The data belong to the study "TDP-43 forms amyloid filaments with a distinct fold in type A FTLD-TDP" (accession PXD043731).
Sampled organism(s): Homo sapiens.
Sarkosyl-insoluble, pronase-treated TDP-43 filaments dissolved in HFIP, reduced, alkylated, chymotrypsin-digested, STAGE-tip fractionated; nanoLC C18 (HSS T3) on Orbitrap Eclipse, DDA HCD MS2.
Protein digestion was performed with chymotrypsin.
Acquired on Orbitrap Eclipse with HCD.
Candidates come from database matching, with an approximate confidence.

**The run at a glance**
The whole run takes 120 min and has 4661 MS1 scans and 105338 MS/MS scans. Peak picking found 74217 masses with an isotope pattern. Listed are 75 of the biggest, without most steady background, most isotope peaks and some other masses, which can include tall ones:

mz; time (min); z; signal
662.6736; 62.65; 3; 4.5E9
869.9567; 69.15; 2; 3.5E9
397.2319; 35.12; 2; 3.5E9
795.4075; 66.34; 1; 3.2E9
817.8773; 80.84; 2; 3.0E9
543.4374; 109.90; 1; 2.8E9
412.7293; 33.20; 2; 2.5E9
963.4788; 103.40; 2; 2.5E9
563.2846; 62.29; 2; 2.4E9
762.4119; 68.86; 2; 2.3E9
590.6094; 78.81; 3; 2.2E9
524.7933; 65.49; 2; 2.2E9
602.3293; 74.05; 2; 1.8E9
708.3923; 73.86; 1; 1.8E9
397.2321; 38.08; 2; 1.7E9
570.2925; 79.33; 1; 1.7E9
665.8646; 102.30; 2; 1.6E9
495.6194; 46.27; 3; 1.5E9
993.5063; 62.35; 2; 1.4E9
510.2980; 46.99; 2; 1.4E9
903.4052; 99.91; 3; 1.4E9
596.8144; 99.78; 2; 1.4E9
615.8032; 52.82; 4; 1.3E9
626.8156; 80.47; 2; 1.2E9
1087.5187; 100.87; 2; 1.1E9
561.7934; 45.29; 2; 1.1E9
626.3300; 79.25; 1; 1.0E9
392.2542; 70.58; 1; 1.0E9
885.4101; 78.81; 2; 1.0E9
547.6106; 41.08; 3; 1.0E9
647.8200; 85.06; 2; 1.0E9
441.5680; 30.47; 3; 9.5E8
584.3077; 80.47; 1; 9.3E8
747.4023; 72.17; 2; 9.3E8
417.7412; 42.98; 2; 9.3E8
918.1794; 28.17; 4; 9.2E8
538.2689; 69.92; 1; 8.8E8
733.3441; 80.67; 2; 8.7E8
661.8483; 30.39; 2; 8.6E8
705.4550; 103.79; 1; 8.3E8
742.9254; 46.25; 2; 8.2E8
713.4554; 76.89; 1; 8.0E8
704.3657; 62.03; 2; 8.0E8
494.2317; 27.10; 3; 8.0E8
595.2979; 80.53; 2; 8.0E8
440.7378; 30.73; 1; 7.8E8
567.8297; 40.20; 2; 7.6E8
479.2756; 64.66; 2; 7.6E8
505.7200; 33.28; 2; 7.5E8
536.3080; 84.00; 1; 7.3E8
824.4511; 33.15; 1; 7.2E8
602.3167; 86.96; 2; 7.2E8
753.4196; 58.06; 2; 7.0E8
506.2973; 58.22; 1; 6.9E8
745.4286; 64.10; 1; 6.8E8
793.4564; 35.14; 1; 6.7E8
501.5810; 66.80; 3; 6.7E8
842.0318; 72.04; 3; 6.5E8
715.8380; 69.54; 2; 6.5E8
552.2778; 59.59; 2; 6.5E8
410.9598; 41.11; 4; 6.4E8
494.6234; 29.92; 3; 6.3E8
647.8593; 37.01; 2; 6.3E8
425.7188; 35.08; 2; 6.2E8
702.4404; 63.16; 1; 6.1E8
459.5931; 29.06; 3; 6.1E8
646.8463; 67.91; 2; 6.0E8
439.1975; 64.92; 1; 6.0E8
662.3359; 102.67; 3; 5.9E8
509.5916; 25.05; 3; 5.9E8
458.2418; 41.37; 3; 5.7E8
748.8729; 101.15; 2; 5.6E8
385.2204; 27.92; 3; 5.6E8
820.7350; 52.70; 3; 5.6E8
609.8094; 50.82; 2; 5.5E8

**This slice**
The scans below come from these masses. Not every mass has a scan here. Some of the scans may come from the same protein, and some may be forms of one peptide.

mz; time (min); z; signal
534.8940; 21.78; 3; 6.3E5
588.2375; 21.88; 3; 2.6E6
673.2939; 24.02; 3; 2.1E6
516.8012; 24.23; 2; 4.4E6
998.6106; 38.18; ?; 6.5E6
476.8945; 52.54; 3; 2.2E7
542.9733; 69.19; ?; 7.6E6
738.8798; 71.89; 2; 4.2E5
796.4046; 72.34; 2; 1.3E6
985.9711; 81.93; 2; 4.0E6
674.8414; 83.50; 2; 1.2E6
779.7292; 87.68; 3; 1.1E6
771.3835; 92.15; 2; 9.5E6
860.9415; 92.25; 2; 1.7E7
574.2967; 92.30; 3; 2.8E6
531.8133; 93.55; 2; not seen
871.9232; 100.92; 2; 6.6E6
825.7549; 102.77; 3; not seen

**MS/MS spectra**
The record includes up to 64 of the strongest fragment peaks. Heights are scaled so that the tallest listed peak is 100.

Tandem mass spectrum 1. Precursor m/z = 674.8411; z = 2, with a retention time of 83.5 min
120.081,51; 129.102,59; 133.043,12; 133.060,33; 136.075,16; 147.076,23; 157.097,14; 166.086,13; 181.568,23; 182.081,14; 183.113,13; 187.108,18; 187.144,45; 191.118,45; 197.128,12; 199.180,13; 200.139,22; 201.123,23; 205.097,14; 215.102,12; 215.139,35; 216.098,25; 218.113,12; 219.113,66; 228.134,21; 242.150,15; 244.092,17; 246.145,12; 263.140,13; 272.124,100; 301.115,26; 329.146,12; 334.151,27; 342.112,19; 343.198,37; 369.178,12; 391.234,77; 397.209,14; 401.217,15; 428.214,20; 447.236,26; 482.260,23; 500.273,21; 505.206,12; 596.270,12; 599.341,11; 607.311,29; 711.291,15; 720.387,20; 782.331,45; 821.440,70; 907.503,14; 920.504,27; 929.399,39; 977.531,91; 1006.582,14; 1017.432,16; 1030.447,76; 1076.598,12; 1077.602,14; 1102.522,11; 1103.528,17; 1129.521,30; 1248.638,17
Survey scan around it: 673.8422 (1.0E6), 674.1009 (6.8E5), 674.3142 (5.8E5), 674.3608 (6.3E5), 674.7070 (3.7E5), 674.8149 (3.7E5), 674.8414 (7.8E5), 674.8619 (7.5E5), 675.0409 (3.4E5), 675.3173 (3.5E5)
Fragment matches: {"Imm-F": 120.081, "y1": 133.060, "a2": 187.144, "b2-H2O": 197.128, "b2": 215.139, "y2-H2O": 228.134, "y2": 246.145, "b5-H2O": 482.260, "b5": 500.273, "b6": 599.341, "b11": 1103.528}
Peptide: TIVDAVGFGDQIN
Confidence in the match: highly likely
From: Septin-8 (SEPTIN8, Q92599)

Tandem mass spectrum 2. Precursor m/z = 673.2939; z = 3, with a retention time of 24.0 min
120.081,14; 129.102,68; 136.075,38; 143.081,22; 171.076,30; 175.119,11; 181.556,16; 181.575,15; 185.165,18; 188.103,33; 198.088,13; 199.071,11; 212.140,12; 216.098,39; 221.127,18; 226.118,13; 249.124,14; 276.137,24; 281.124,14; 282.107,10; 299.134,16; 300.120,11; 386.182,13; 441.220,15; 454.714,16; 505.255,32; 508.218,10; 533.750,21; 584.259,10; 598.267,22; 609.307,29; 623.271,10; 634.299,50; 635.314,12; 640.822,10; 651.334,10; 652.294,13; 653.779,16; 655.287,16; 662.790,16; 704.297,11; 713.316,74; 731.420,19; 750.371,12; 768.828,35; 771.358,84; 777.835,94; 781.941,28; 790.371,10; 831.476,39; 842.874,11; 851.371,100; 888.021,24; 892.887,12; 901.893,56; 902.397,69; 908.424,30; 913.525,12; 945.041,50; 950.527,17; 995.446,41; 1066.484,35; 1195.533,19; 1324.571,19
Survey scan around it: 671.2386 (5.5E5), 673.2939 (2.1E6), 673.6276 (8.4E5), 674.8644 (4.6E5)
Fragment matches: {"Imm-F": 120.081, "y1": 175.119, "a2": 188.103, "b2-H2O": 198.088, "b2-NH3": 199.071, "b2": 216.098, "internal TF-CO": 221.127, "internal TF": 249.124, "b3-H2O": 299.134, "b3-NH3": 300.120, "y6^2": 386.182, "y7^2": 454.714, "y4": 505.255, "y9^2": 533.750, "y10^2": 598.267, "y5": 634.299, "y11-H2O^2": 653.779, "y11^2": 662.790, "y12-H2O^2": 704.297, "y12^2": 713.316, "y13-H2O^2": 768.828, "y6": 771.358, "y13^2": 777.835, "y14^2": 851.371, "y15-H2O^2": 892.887, "y15^2": 901.893, "y15^2+i": 902.397, "y7": 908.424, "y8": 995.446, "y9": 1066.484, "y10": 1195.533, "y11": 1324.571}
Peptide: NTTFETEEASHHEAC(+57.02)VR
Confidence in the match: almost certain
From: Septin-8 (SEPTIN8, Q92599)

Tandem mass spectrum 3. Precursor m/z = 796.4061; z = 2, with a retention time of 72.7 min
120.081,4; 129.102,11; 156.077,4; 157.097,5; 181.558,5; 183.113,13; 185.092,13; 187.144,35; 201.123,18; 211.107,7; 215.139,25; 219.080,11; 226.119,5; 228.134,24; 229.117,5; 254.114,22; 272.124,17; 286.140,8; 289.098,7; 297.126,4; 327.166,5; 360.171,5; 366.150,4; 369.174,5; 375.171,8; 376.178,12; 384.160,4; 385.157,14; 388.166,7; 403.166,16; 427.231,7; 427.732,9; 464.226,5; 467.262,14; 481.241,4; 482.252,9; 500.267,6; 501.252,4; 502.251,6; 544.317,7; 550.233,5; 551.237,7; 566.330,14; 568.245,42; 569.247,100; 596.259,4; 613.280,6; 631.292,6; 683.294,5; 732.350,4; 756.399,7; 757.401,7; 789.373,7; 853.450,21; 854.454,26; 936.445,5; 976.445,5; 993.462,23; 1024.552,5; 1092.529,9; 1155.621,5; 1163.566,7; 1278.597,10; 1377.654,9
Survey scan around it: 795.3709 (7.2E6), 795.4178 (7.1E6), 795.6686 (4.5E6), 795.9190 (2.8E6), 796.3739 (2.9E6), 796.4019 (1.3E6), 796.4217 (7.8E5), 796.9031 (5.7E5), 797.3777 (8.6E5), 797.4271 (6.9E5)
Fragment matches: {"Imm-F": 120.081, "a2": 187.144, "b2": 215.139, "internal AVG": 228.134, "internal VDA": 286.140, "y3": 376.178, "b5-H2O": 482.252, "b5": 500.267, "y12-NH3^2": 631.292, "y6": 732.350, "y7": 789.373, "y8": 936.445, "y9-NH3": 976.445, "y9": 993.462, "y10": 1092.529, "y11": 1163.566, "y12": 1278.597, "y13": 1377.654}
Peptide: TIVDAVGFGDQINKD
Confidence in the match: highly likely
From: Septin-8 (SEPTIN8, Q92599)

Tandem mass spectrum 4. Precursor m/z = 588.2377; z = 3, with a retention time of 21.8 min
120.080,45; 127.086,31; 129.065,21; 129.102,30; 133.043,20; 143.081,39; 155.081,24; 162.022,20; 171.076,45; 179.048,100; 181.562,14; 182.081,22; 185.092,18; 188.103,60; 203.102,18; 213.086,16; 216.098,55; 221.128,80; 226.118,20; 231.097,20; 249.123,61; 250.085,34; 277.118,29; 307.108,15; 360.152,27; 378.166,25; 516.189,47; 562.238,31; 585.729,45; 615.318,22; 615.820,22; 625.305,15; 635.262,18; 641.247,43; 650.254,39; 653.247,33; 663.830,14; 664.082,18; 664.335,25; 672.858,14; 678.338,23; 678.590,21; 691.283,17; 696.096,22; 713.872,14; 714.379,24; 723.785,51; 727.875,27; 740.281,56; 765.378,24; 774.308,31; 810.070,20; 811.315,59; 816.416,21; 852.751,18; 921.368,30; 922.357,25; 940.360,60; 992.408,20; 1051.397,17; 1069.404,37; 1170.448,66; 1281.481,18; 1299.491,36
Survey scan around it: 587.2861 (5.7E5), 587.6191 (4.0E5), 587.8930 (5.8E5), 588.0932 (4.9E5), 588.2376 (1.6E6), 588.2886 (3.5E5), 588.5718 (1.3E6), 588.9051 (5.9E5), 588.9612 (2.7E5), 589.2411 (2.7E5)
Compared with scan 2, this peptide measures about 255.17 Da lighter. Recurring here: scan 2's b2. Shifted by that mass: that scan's y4 to 250.085 (y2 here), y6 to 516.189 (y4 here), y7 to 653.247 (y5 here), y8 to 740.281 (y6 here), y9 to 811.315 (y7 here).
Fragment matches: {"Imm-F": 120.080, "Imm-C(cam)": 133.043, "y1": 179.048, "internal TT-H2O": 185.092, "a2": 188.103, "internal TT": 203.102, "internal ET-H2O": 213.086, "b2": 216.098, "internal TF-CO": 221.128, "internal ET": 231.097, "internal TF": 249.123, "y2": 250.085, "internal FE": 277.118, "internal TFE": 378.166, "y4": 516.189, "y10^2": 585.729, "y11-H2O^2": 641.247, "y11^2": 650.254, "y5": 653.247, "y12^2": 723.785, "y6": 740.281, "y13^2": 774.308, "y7": 811.315, "y8-H2O": 922.357, "y8": 940.360, "y9-H2O": 1051.397, "y9": 1069.404, "y10": 1170.448, "y11-H2O": 1281.481, "y11": 1299.491}
Peptide: NTTFETEEASHHEAC(+57.02)
Confidence in the match: almost certain
From: Septin-8 (SEPTIN8, Q92599)

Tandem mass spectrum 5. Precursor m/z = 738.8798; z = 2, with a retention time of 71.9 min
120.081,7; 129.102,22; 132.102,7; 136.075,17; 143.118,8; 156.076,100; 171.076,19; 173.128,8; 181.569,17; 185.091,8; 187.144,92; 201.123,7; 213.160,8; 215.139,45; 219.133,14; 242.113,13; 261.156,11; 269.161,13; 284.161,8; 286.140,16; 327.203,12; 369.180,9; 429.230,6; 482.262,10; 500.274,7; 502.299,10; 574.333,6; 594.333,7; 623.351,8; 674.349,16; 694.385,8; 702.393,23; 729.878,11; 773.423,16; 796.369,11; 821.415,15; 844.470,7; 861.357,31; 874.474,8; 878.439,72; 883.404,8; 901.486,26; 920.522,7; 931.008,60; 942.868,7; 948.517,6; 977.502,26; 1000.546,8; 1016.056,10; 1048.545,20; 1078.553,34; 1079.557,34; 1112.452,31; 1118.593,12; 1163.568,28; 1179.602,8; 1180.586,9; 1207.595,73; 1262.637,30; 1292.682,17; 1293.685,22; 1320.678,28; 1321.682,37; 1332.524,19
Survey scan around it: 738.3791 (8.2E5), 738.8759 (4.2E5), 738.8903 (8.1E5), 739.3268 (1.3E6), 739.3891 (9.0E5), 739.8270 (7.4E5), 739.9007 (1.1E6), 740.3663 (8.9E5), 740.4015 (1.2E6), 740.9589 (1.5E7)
Compared with scan 3, this peptide measures about 115.05 Da lighter. Shared peaks include that scan's b2 and b5. Moved by the same mass: that scan's y12 to 1163.568 (y11 here).
Fragment matches: {"Imm-F": 120.081, "y1-H2O": 129.102, "a2": 187.144, "b2": 215.139, "y2": 261.156, "internal VDA": 286.140, "b4": 429.230, "b5-H2O": 482.262, "b5": 500.274, "y4": 502.299, "y6": 674.349, "precursor-H2O^2": 729.878, "y7": 821.415, "y8": 878.439, "y9": 977.502, "y10": 1048.545, "y11": 1163.568, "y12": 1262.637}
Peptide: TIVDAVGFGDQINK
Confidence in the match: highly likely
From: Septin-8 (SEPTIN8, Q92599)

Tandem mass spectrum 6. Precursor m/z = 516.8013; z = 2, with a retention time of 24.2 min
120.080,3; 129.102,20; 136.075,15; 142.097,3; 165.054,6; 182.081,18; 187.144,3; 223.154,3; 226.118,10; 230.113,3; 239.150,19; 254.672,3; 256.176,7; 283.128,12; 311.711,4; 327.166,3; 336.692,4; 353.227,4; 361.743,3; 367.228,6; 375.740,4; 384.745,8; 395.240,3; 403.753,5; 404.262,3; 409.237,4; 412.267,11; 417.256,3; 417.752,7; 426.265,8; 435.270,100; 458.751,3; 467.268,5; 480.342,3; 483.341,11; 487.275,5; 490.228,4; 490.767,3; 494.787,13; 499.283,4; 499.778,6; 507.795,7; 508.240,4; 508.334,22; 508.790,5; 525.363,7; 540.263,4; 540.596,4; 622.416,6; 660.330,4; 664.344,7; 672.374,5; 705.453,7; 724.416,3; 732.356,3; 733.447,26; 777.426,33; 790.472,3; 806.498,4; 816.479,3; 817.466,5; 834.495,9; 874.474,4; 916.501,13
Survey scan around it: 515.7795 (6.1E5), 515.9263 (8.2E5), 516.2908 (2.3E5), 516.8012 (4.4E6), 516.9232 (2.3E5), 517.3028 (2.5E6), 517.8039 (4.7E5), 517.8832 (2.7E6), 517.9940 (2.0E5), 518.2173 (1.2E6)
Fragment matches: {"Imm-Y": 136.075, "y1": 182.081, "internal PQ": 226.118, "internal QT": 230.113, "b2-NH3": 239.150, "b4-NH3^2": 254.672, "b2": 256.176, "y2": 283.128, "b5^2": 311.711, "internal PQT": 327.166, "b6-NH3^2": 367.228, "b6^2": 375.740, "b7-H2O^2": 417.256, "b7-NH3^2": 417.752, "b7^2": 426.265, "y7-NH3^2": 458.751, "y7^2": 467.268, "y4-H2O": 490.228, "precursor-H2O^2": 507.795, "y4": 508.240, "b4-NH3": 508.334, "b4": 525.363, "b5": 622.416, "y5": 664.344, "b6-NH3": 733.447, "y6": 777.426, "b7-NH3": 834.495, "y7-NH3": 916.501}
Peptide: VRLRPQTY
Confidence in the match: almost certain
From: Septin-8 (SEPTIN8, Q92599)

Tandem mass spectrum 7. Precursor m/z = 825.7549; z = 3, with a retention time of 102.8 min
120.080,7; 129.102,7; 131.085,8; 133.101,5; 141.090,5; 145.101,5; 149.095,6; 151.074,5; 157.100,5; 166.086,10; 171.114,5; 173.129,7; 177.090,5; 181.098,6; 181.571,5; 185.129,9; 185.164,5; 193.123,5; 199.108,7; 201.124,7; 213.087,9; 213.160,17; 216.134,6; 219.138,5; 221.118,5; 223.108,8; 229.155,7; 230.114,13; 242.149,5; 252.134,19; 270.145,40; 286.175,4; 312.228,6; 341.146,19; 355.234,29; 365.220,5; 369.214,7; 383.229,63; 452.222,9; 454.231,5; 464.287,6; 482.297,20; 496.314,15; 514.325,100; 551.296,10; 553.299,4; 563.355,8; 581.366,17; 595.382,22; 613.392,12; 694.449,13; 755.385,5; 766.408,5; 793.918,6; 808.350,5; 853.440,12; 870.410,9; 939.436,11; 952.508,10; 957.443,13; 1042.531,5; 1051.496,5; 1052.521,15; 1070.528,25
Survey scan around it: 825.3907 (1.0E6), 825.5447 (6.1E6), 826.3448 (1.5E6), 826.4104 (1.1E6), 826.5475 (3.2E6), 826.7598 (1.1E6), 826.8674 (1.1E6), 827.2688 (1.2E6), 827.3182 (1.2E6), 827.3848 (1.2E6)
Fragment matches: {"Imm-F": 120.080, "y1": 166.086, "a2": 173.129, "b2": 201.124, "y2": 223.108, "internal PDQ": 341.146, "b5": 452.222, "internal LPDQ": 454.231, "b6": 551.296, "internal PDQLV": 553.299, "b8": 755.385, "y7": 766.408, "y8": 853.440, "b9": 870.410, "b10-H2O": 939.436, "y9": 952.508, "b10": 957.443, "a11": 1042.531, "b11-H2O": 1052.521, "b11": 1070.528}
Peptide: SLGGHVGFDSLPDQLVSKSVTQGF
Confidence in the match: almost certain
From: Septin-8 (SEPTIN8, Q92599)

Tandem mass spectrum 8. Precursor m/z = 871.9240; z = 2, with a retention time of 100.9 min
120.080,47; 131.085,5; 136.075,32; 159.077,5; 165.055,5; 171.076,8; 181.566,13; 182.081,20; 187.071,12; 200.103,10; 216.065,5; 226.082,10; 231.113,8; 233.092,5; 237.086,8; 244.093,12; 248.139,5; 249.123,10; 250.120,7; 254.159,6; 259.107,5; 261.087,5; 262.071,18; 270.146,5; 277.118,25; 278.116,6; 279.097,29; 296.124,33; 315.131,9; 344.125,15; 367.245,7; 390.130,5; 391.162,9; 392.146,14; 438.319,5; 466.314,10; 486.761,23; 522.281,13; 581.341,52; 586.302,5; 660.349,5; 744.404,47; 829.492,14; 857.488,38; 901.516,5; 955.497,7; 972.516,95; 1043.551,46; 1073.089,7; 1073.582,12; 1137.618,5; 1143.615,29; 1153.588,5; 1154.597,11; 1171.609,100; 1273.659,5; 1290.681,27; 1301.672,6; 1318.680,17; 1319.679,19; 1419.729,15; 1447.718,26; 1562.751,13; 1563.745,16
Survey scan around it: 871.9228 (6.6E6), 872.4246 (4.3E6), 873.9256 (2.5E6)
Fragment matches: {"Imm-F": 120.080, "Imm-Y": 136.075, "internal DA-CO": 159.077, "y1": 182.081, "internal DA": 187.071, "internal AQ": 200.103, "internal EN-H2O": 226.082, "internal EN": 244.093, "internal FE-CO": 249.123, "b2": 254.159, "internal FE-H2O": 259.107, "internal FE": 277.118, "y2-H2O": 278.116, "y2-NH3": 279.097, "y2": 296.124, "internal DAQ": 315.131, "b3": 367.245, "internal FEN": 391.162, "a4": 438.319, "b4": 466.314, "b8^2": 486.761, "b9^2": 522.281, "b5": 581.341, "b6": 744.404, "a7": 829.492, "b7": 857.488, "b8-NH3": 955.497, "b8": 972.516, "b9": 1043.551, "a10": 1143.615, "b10": 1171.609, "a11": 1290.681, "b11": 1318.680, "b11+i": 1319.679, "a12": 1419.729, "b12": 1447.718}
Peptide: RPIVDYIDAQFENY
Confidence in the match: almost certain
From: Septin-8 (SEPTIN8, Q92599)

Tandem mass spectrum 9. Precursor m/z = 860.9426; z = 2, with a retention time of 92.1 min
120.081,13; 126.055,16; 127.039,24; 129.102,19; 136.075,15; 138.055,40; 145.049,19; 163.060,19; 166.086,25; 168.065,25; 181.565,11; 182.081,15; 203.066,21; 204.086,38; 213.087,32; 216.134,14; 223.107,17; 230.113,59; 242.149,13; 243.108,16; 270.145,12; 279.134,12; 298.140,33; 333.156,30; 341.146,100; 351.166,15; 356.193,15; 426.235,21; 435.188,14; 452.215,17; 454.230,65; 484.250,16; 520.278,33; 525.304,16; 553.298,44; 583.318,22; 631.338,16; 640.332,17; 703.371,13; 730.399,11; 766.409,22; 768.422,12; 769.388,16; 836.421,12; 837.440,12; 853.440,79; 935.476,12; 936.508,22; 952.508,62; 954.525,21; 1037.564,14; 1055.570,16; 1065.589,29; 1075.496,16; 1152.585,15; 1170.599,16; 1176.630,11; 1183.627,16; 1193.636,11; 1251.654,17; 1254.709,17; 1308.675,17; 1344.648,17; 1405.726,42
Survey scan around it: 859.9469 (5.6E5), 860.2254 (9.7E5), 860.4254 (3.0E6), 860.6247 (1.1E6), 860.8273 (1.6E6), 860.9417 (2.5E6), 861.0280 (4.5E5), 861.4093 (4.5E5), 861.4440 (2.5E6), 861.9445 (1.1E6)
Against scan 7, this peptide measures about 754.37 Da lighter. The peaks in common include scan 7's y1, y2, y7, y8 and y9. Shifted by that mass: scan 7's b10 to 203.066 (b2 here).
Fragment matches: {"Imm-F": 120.081, "y1": 166.086, "b2": 203.066, "y2": 223.107, "b3-H2O": 298.140, "y3-H2O": 333.156, "internal PDQ": 341.146, "y3": 351.166, "y4-NH3": 435.188, "y4": 452.215, "internal LPDQ": 454.230, "internal PDQLV": 553.298, "internal PDQLVS": 640.332, "y13^2": 703.371, "y7": 766.409, "y8-NH3": 836.421, "y8": 853.440, "y9-NH3": 935.476, "y9": 952.508, "y10": 1065.589, "b11-H2O": 1152.585, "b11": 1170.599, "y11-NH3": 1176.630, "b12-H2O": 1251.654, "y12": 1308.675, "y13": 1405.726}
Peptide: DSLPDQLVSKSVTQGF
Confidence in the match: almost certain
From: Septin-8 (SEPTIN8, Q92599)

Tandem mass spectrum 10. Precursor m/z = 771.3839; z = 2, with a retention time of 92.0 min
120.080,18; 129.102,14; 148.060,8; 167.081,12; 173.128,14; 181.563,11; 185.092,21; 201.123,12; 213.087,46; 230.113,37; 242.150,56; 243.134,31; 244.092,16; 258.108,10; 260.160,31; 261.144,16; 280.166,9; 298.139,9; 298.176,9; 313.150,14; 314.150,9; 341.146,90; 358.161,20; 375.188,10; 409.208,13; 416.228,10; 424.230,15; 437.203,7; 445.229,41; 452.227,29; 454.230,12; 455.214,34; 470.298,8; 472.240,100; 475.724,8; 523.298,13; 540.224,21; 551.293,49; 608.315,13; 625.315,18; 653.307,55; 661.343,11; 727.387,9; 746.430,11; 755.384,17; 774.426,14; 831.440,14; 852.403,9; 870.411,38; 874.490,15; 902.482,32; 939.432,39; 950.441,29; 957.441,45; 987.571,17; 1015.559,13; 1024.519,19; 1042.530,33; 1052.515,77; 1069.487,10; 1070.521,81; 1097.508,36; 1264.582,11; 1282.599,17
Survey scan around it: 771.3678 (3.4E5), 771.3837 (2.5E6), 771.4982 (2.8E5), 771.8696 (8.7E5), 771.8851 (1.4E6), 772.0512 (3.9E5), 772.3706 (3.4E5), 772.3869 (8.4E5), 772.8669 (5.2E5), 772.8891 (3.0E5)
Relative to scan 7, this peptide measures about 933.49 Da lighter. The peaks in common include that scan's b2, b5, b6, b8, b9, b10 and b11.
Fragment matches: {"Imm-F": 120.080, "a2": 173.128, "internal PD-CO": 185.092, "b2": 201.123, "internal PD": 213.087, "y2-H2O": 242.150, "y2-NH3": 243.134, "internal DQ": 244.092, "y2": 260.160, "internal SLP-H2O": 280.166, "internal SLP": 298.176, "internal PDQ": 341.146, "y3-NH3": 358.161, "y3": 375.188, "a5": 424.230, "b5": 452.227, "y4-H2O": 454.230, "y4-NH3": 455.214, "y4": 472.240, "a6": 523.298, "b6": 551.293, "b7": 608.315, "a8": 727.387, "b8": 755.384, "b9-H2O": 852.403, "b9": 870.411, "b10-H2O": 939.432, "b10": 957.441, "a11": 1042.530, "b11-H2O": 1052.515, "b11": 1070.521, "b13": 1282.599}
Peptide: SLGGHVGFDSLPDQL
Confidence in the match: almost certain
From: Septin-8 (SEPTIN8, Q92599)

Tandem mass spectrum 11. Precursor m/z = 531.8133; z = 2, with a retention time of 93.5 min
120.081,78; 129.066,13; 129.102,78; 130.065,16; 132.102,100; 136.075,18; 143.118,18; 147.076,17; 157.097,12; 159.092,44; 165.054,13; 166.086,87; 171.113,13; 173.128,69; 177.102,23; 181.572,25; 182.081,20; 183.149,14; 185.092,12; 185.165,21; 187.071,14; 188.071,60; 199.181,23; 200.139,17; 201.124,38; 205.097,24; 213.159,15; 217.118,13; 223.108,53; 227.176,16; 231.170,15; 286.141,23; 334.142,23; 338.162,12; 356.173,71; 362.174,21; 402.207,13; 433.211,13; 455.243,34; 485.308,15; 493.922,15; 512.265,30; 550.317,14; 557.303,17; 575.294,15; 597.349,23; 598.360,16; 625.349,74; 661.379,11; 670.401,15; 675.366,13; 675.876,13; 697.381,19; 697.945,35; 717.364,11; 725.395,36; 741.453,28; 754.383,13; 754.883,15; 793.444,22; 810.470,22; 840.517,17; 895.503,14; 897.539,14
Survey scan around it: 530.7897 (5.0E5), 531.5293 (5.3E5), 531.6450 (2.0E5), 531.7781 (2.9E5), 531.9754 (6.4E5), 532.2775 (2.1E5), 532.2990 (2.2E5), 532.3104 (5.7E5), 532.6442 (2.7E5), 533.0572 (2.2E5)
Fragment matches: {"Imm-F": 120.081, "y1": 166.086, "y2-H2O": 205.097, "y2": 223.108, "b7": 741.453, "b8": 840.517, "b9": 897.539}
Peptide: KLTIVDAVGF
Confidence in the match: highly likely
From: Septin-8 (SEPTIN8, Q92599)

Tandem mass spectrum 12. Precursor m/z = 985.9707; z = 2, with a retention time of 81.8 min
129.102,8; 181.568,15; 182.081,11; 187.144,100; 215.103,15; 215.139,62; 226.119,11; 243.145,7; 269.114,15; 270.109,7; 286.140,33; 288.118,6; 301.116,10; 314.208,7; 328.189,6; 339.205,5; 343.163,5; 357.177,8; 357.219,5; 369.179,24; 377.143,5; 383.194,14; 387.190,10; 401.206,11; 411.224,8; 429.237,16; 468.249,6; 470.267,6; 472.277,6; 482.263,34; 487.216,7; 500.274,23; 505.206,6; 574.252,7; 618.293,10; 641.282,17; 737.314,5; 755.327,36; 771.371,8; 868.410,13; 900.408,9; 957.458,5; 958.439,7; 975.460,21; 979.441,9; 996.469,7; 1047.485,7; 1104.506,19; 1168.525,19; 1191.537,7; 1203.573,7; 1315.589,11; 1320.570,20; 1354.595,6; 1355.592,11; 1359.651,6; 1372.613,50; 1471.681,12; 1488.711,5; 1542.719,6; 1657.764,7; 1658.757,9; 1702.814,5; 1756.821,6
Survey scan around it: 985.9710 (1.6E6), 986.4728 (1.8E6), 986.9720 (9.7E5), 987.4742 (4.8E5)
Compared with scan 3, this peptide measures about 379.13 Da heavier. Shared peaks include that scan's b2 and b5. Shifted by that mass: scan 3's y7 to 1168.525 (y10 here), y8 to 1315.589 (y11 here), y9 to 1372.613 (y12 here), y10 to 1471.681 (y13 here), y11 to 1542.719 (y14 here).
Fragment matches: {"y1": 182.081, "a2": 187.144, "internal VD": 215.103, "b2": 215.139, "internal NK": 243.145, "y2": 269.114, "internal VDA": 286.140, "internal GDQ": 301.116, "b3": 314.208, "internal IVD": 328.189, "internal DAVG": 343.163, "internal DQI": 357.177, "b4-H2O": 411.224, "b4": 429.237, "a5": 472.277, "b5-H2O": 482.263, "internal NKDE": 487.216, "b5": 500.274, "y5": 641.282, "y6-H2O": 737.314, "y6": 755.327, "y7": 868.410, "y8-NH3": 979.441, "y8": 996.469, "y10": 1168.525, "y11": 1315.589, "y12-H2O": 1354.595, "y12-NH3": 1355.592, "y12": 1372.613, "y13": 1471.681, "y14": 1542.719, "y15": 1657.764, "y15+i": 1658.757, "y16": 1756.821}
Peptide: TIVDAVGFGDQINKDESY
Confidence in the match: almost certain
From: Septin-8 (SEPTIN8, Q92599)

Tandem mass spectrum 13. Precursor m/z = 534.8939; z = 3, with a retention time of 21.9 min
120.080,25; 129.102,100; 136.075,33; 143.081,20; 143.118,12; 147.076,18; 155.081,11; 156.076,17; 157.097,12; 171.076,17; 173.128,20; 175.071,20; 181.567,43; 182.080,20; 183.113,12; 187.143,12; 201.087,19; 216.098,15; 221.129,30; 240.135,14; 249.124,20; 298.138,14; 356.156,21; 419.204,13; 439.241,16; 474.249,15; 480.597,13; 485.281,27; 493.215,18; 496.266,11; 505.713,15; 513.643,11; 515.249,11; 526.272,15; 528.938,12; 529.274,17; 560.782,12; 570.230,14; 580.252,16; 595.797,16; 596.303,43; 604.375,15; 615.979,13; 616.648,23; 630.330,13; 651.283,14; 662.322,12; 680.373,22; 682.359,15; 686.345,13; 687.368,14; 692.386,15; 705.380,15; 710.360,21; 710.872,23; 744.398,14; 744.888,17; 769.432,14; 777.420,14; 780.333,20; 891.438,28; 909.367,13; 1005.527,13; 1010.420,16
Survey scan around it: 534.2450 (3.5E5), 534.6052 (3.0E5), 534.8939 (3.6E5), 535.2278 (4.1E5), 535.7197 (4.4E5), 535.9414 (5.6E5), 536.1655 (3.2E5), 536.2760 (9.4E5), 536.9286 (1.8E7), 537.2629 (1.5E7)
Relative to scan 4, this peptide measures about 160.03 Da lighter. The peaks in common include that scan's b2. Moved by the same mass: that scan's y4 to 356.156 (y3 here), y5 to 493.215 (y4 here), y6 to 580.252 (y5 here), y7 to 651.283 (y6 here), y8 to 780.333 (y7 here).
Fragment matches: {"Imm-F": 120.080, "y2-H2O": 201.087, "b2": 216.098, "y3": 356.156, "y4": 493.215, "y9^2": 505.713, "y10^2": 570.230, "y5": 580.252, "y6": 651.283, "y7": 780.333, "y8": 909.367, "y9": 1010.420}
Peptide: NTTFETEEASHHEA
Confidence in the match: almost certain
From: Septin-8 (SEPTIN8, Q92599)

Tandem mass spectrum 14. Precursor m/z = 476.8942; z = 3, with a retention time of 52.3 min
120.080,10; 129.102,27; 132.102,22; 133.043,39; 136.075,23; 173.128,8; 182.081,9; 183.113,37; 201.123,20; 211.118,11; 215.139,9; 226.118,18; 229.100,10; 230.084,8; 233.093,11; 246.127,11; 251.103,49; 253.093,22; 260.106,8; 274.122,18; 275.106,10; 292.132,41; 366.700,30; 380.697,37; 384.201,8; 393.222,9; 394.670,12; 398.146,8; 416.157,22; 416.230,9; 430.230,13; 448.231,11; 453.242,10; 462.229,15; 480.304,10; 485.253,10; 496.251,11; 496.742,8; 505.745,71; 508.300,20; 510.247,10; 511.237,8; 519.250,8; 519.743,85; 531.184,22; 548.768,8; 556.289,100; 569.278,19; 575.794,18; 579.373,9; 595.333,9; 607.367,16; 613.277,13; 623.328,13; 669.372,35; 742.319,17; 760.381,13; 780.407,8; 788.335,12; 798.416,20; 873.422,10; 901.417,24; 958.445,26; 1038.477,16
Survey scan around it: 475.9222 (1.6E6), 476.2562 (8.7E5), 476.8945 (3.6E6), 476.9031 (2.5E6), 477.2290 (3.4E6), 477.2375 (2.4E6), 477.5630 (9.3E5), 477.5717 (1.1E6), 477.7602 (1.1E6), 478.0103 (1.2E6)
Fragment matches: {"y1": 132.102, "Imm-C(cam)": 133.043, "Imm-Y": 136.075, "a2": 251.103, "y2-H2O": 274.122, "y2": 292.132, "y9^3": 384.201, "b6^2": 394.670, "b3-H2O": 398.146, "b3": 416.157, "internal TRIH": 508.300, "y4-H2O": 510.247, "b8^2": 519.743, "b4": 531.184, "b9^2": 569.278, "y9^2": 575.794, "b6": 788.335, "a7": 873.422, "b7": 901.417, "b8": 1038.477}
Peptide: DYHDTRIHVC(+57.02)L
Confidence in the match: almost certain
From: Septin-8 (SEPTIN8, Q92599)

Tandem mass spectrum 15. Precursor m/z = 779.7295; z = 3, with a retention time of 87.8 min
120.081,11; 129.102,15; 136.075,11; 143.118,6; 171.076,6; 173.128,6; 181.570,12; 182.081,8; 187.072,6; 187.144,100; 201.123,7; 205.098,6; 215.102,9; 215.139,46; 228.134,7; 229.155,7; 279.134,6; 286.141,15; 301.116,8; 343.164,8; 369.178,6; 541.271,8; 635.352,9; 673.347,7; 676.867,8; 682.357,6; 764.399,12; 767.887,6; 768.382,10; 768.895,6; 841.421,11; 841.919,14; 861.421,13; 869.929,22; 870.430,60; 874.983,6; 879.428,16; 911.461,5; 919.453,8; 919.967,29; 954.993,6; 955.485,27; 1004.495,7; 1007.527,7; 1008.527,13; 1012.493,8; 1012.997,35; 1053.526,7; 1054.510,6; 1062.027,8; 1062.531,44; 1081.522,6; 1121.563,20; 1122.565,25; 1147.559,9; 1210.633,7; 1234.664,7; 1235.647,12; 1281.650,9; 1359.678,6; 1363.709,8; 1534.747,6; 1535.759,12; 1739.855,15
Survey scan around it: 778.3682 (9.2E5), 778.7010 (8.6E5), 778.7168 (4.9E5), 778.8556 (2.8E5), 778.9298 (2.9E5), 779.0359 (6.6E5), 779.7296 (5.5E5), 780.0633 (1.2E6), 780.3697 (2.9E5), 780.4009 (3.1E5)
Against scan 12, this peptide measures about 366.24 Da heavier. Shared peaks include that scan's b2. Moved by the same mass: scan 12's y2 to 635.352 (y5 here), y5 to 1007.527 (y8 here), y6 to 1121.563 (y9 here), y7 to 1234.664 (y10 here), y10 to 1534.747 (y13 here).
Fragment matches: {"Imm-F": 120.081, "Imm-Y": 136.075, "a2": 187.144, "b2": 215.139, "internal AVG": 228.134, "y2": 229.155, "internal VDA": 286.141, "internal GDQ": 301.116, "internal DAVG": 343.164, "y5": 635.352, "y11-NH3^2": 673.347, "y6": 764.399, "y13^2": 767.887, "y13^2+i": 768.382, "y14^2": 841.421, "y14^2+i": 841.919, "y7-H2O": 861.421, "y15^2": 869.929, "y7": 879.428, "y16^2": 919.453, "y17^2": 954.993, "y8": 1007.527, "y18^2": 1012.493, "y19-NH3^2": 1053.526, "y19^2": 1062.027, "y9": 1121.563, "y9+i": 1122.565, "y10": 1234.664, "y13": 1534.747}
Peptide: TIVDAVGFGDQINKDESYRPI
Confidence in the match: almost certain
From: Septin-8 (SEPTIN8, Q92599)

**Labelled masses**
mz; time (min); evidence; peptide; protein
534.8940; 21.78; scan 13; NTTFETEEASHHEA; SEPTIN8
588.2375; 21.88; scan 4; NTTFETEEASHHEAC(+57.02); SEPTIN8
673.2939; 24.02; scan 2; NTTFETEEASHHEAC(+57.02)VR; SEPTIN8
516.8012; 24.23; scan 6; VRLRPQTY; SEPTIN8
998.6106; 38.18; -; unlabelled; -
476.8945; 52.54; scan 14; DYHDTRIHVC(+57.02)L; SEPTIN8
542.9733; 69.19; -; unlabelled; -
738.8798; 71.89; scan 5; TIVDAVGFGDQINK; SEPTIN8
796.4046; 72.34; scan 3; TIVDAVGFGDQINKD; SEPTIN8
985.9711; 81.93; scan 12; TIVDAVGFGDQINKDESY; SEPTIN8
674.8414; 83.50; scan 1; TIVDAVGFGDQIN; SEPTIN8
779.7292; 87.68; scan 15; TIVDAVGFGDQINKDESYRPI; SEPTIN8
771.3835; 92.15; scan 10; SLGGHVGFDSLPDQL; SEPTIN8
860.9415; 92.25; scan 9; DSLPDQLVSKSVTQGF; SEPTIN8
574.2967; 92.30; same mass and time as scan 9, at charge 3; DSLPDQLVSKSVTQGF; SEPTIN8
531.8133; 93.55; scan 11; KLTIVDAVGF; SEPTIN8
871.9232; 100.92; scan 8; RPIVDYIDAQFENY; SEPTIN8
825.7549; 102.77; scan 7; SLGGHVGFDSLPDQLVSKSVTQGF; SEPTIN8

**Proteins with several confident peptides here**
- Scans 1, 2, 3, 4, 5, 6, 7, 8, 9, 10, 11, 12, 13, 14 and 15: 15 peptides of Septin-8 (SEPTIN8, Q92599). These scans cover residues 20-43, 66-88, 98-131 and 144-154 of its 483 residues.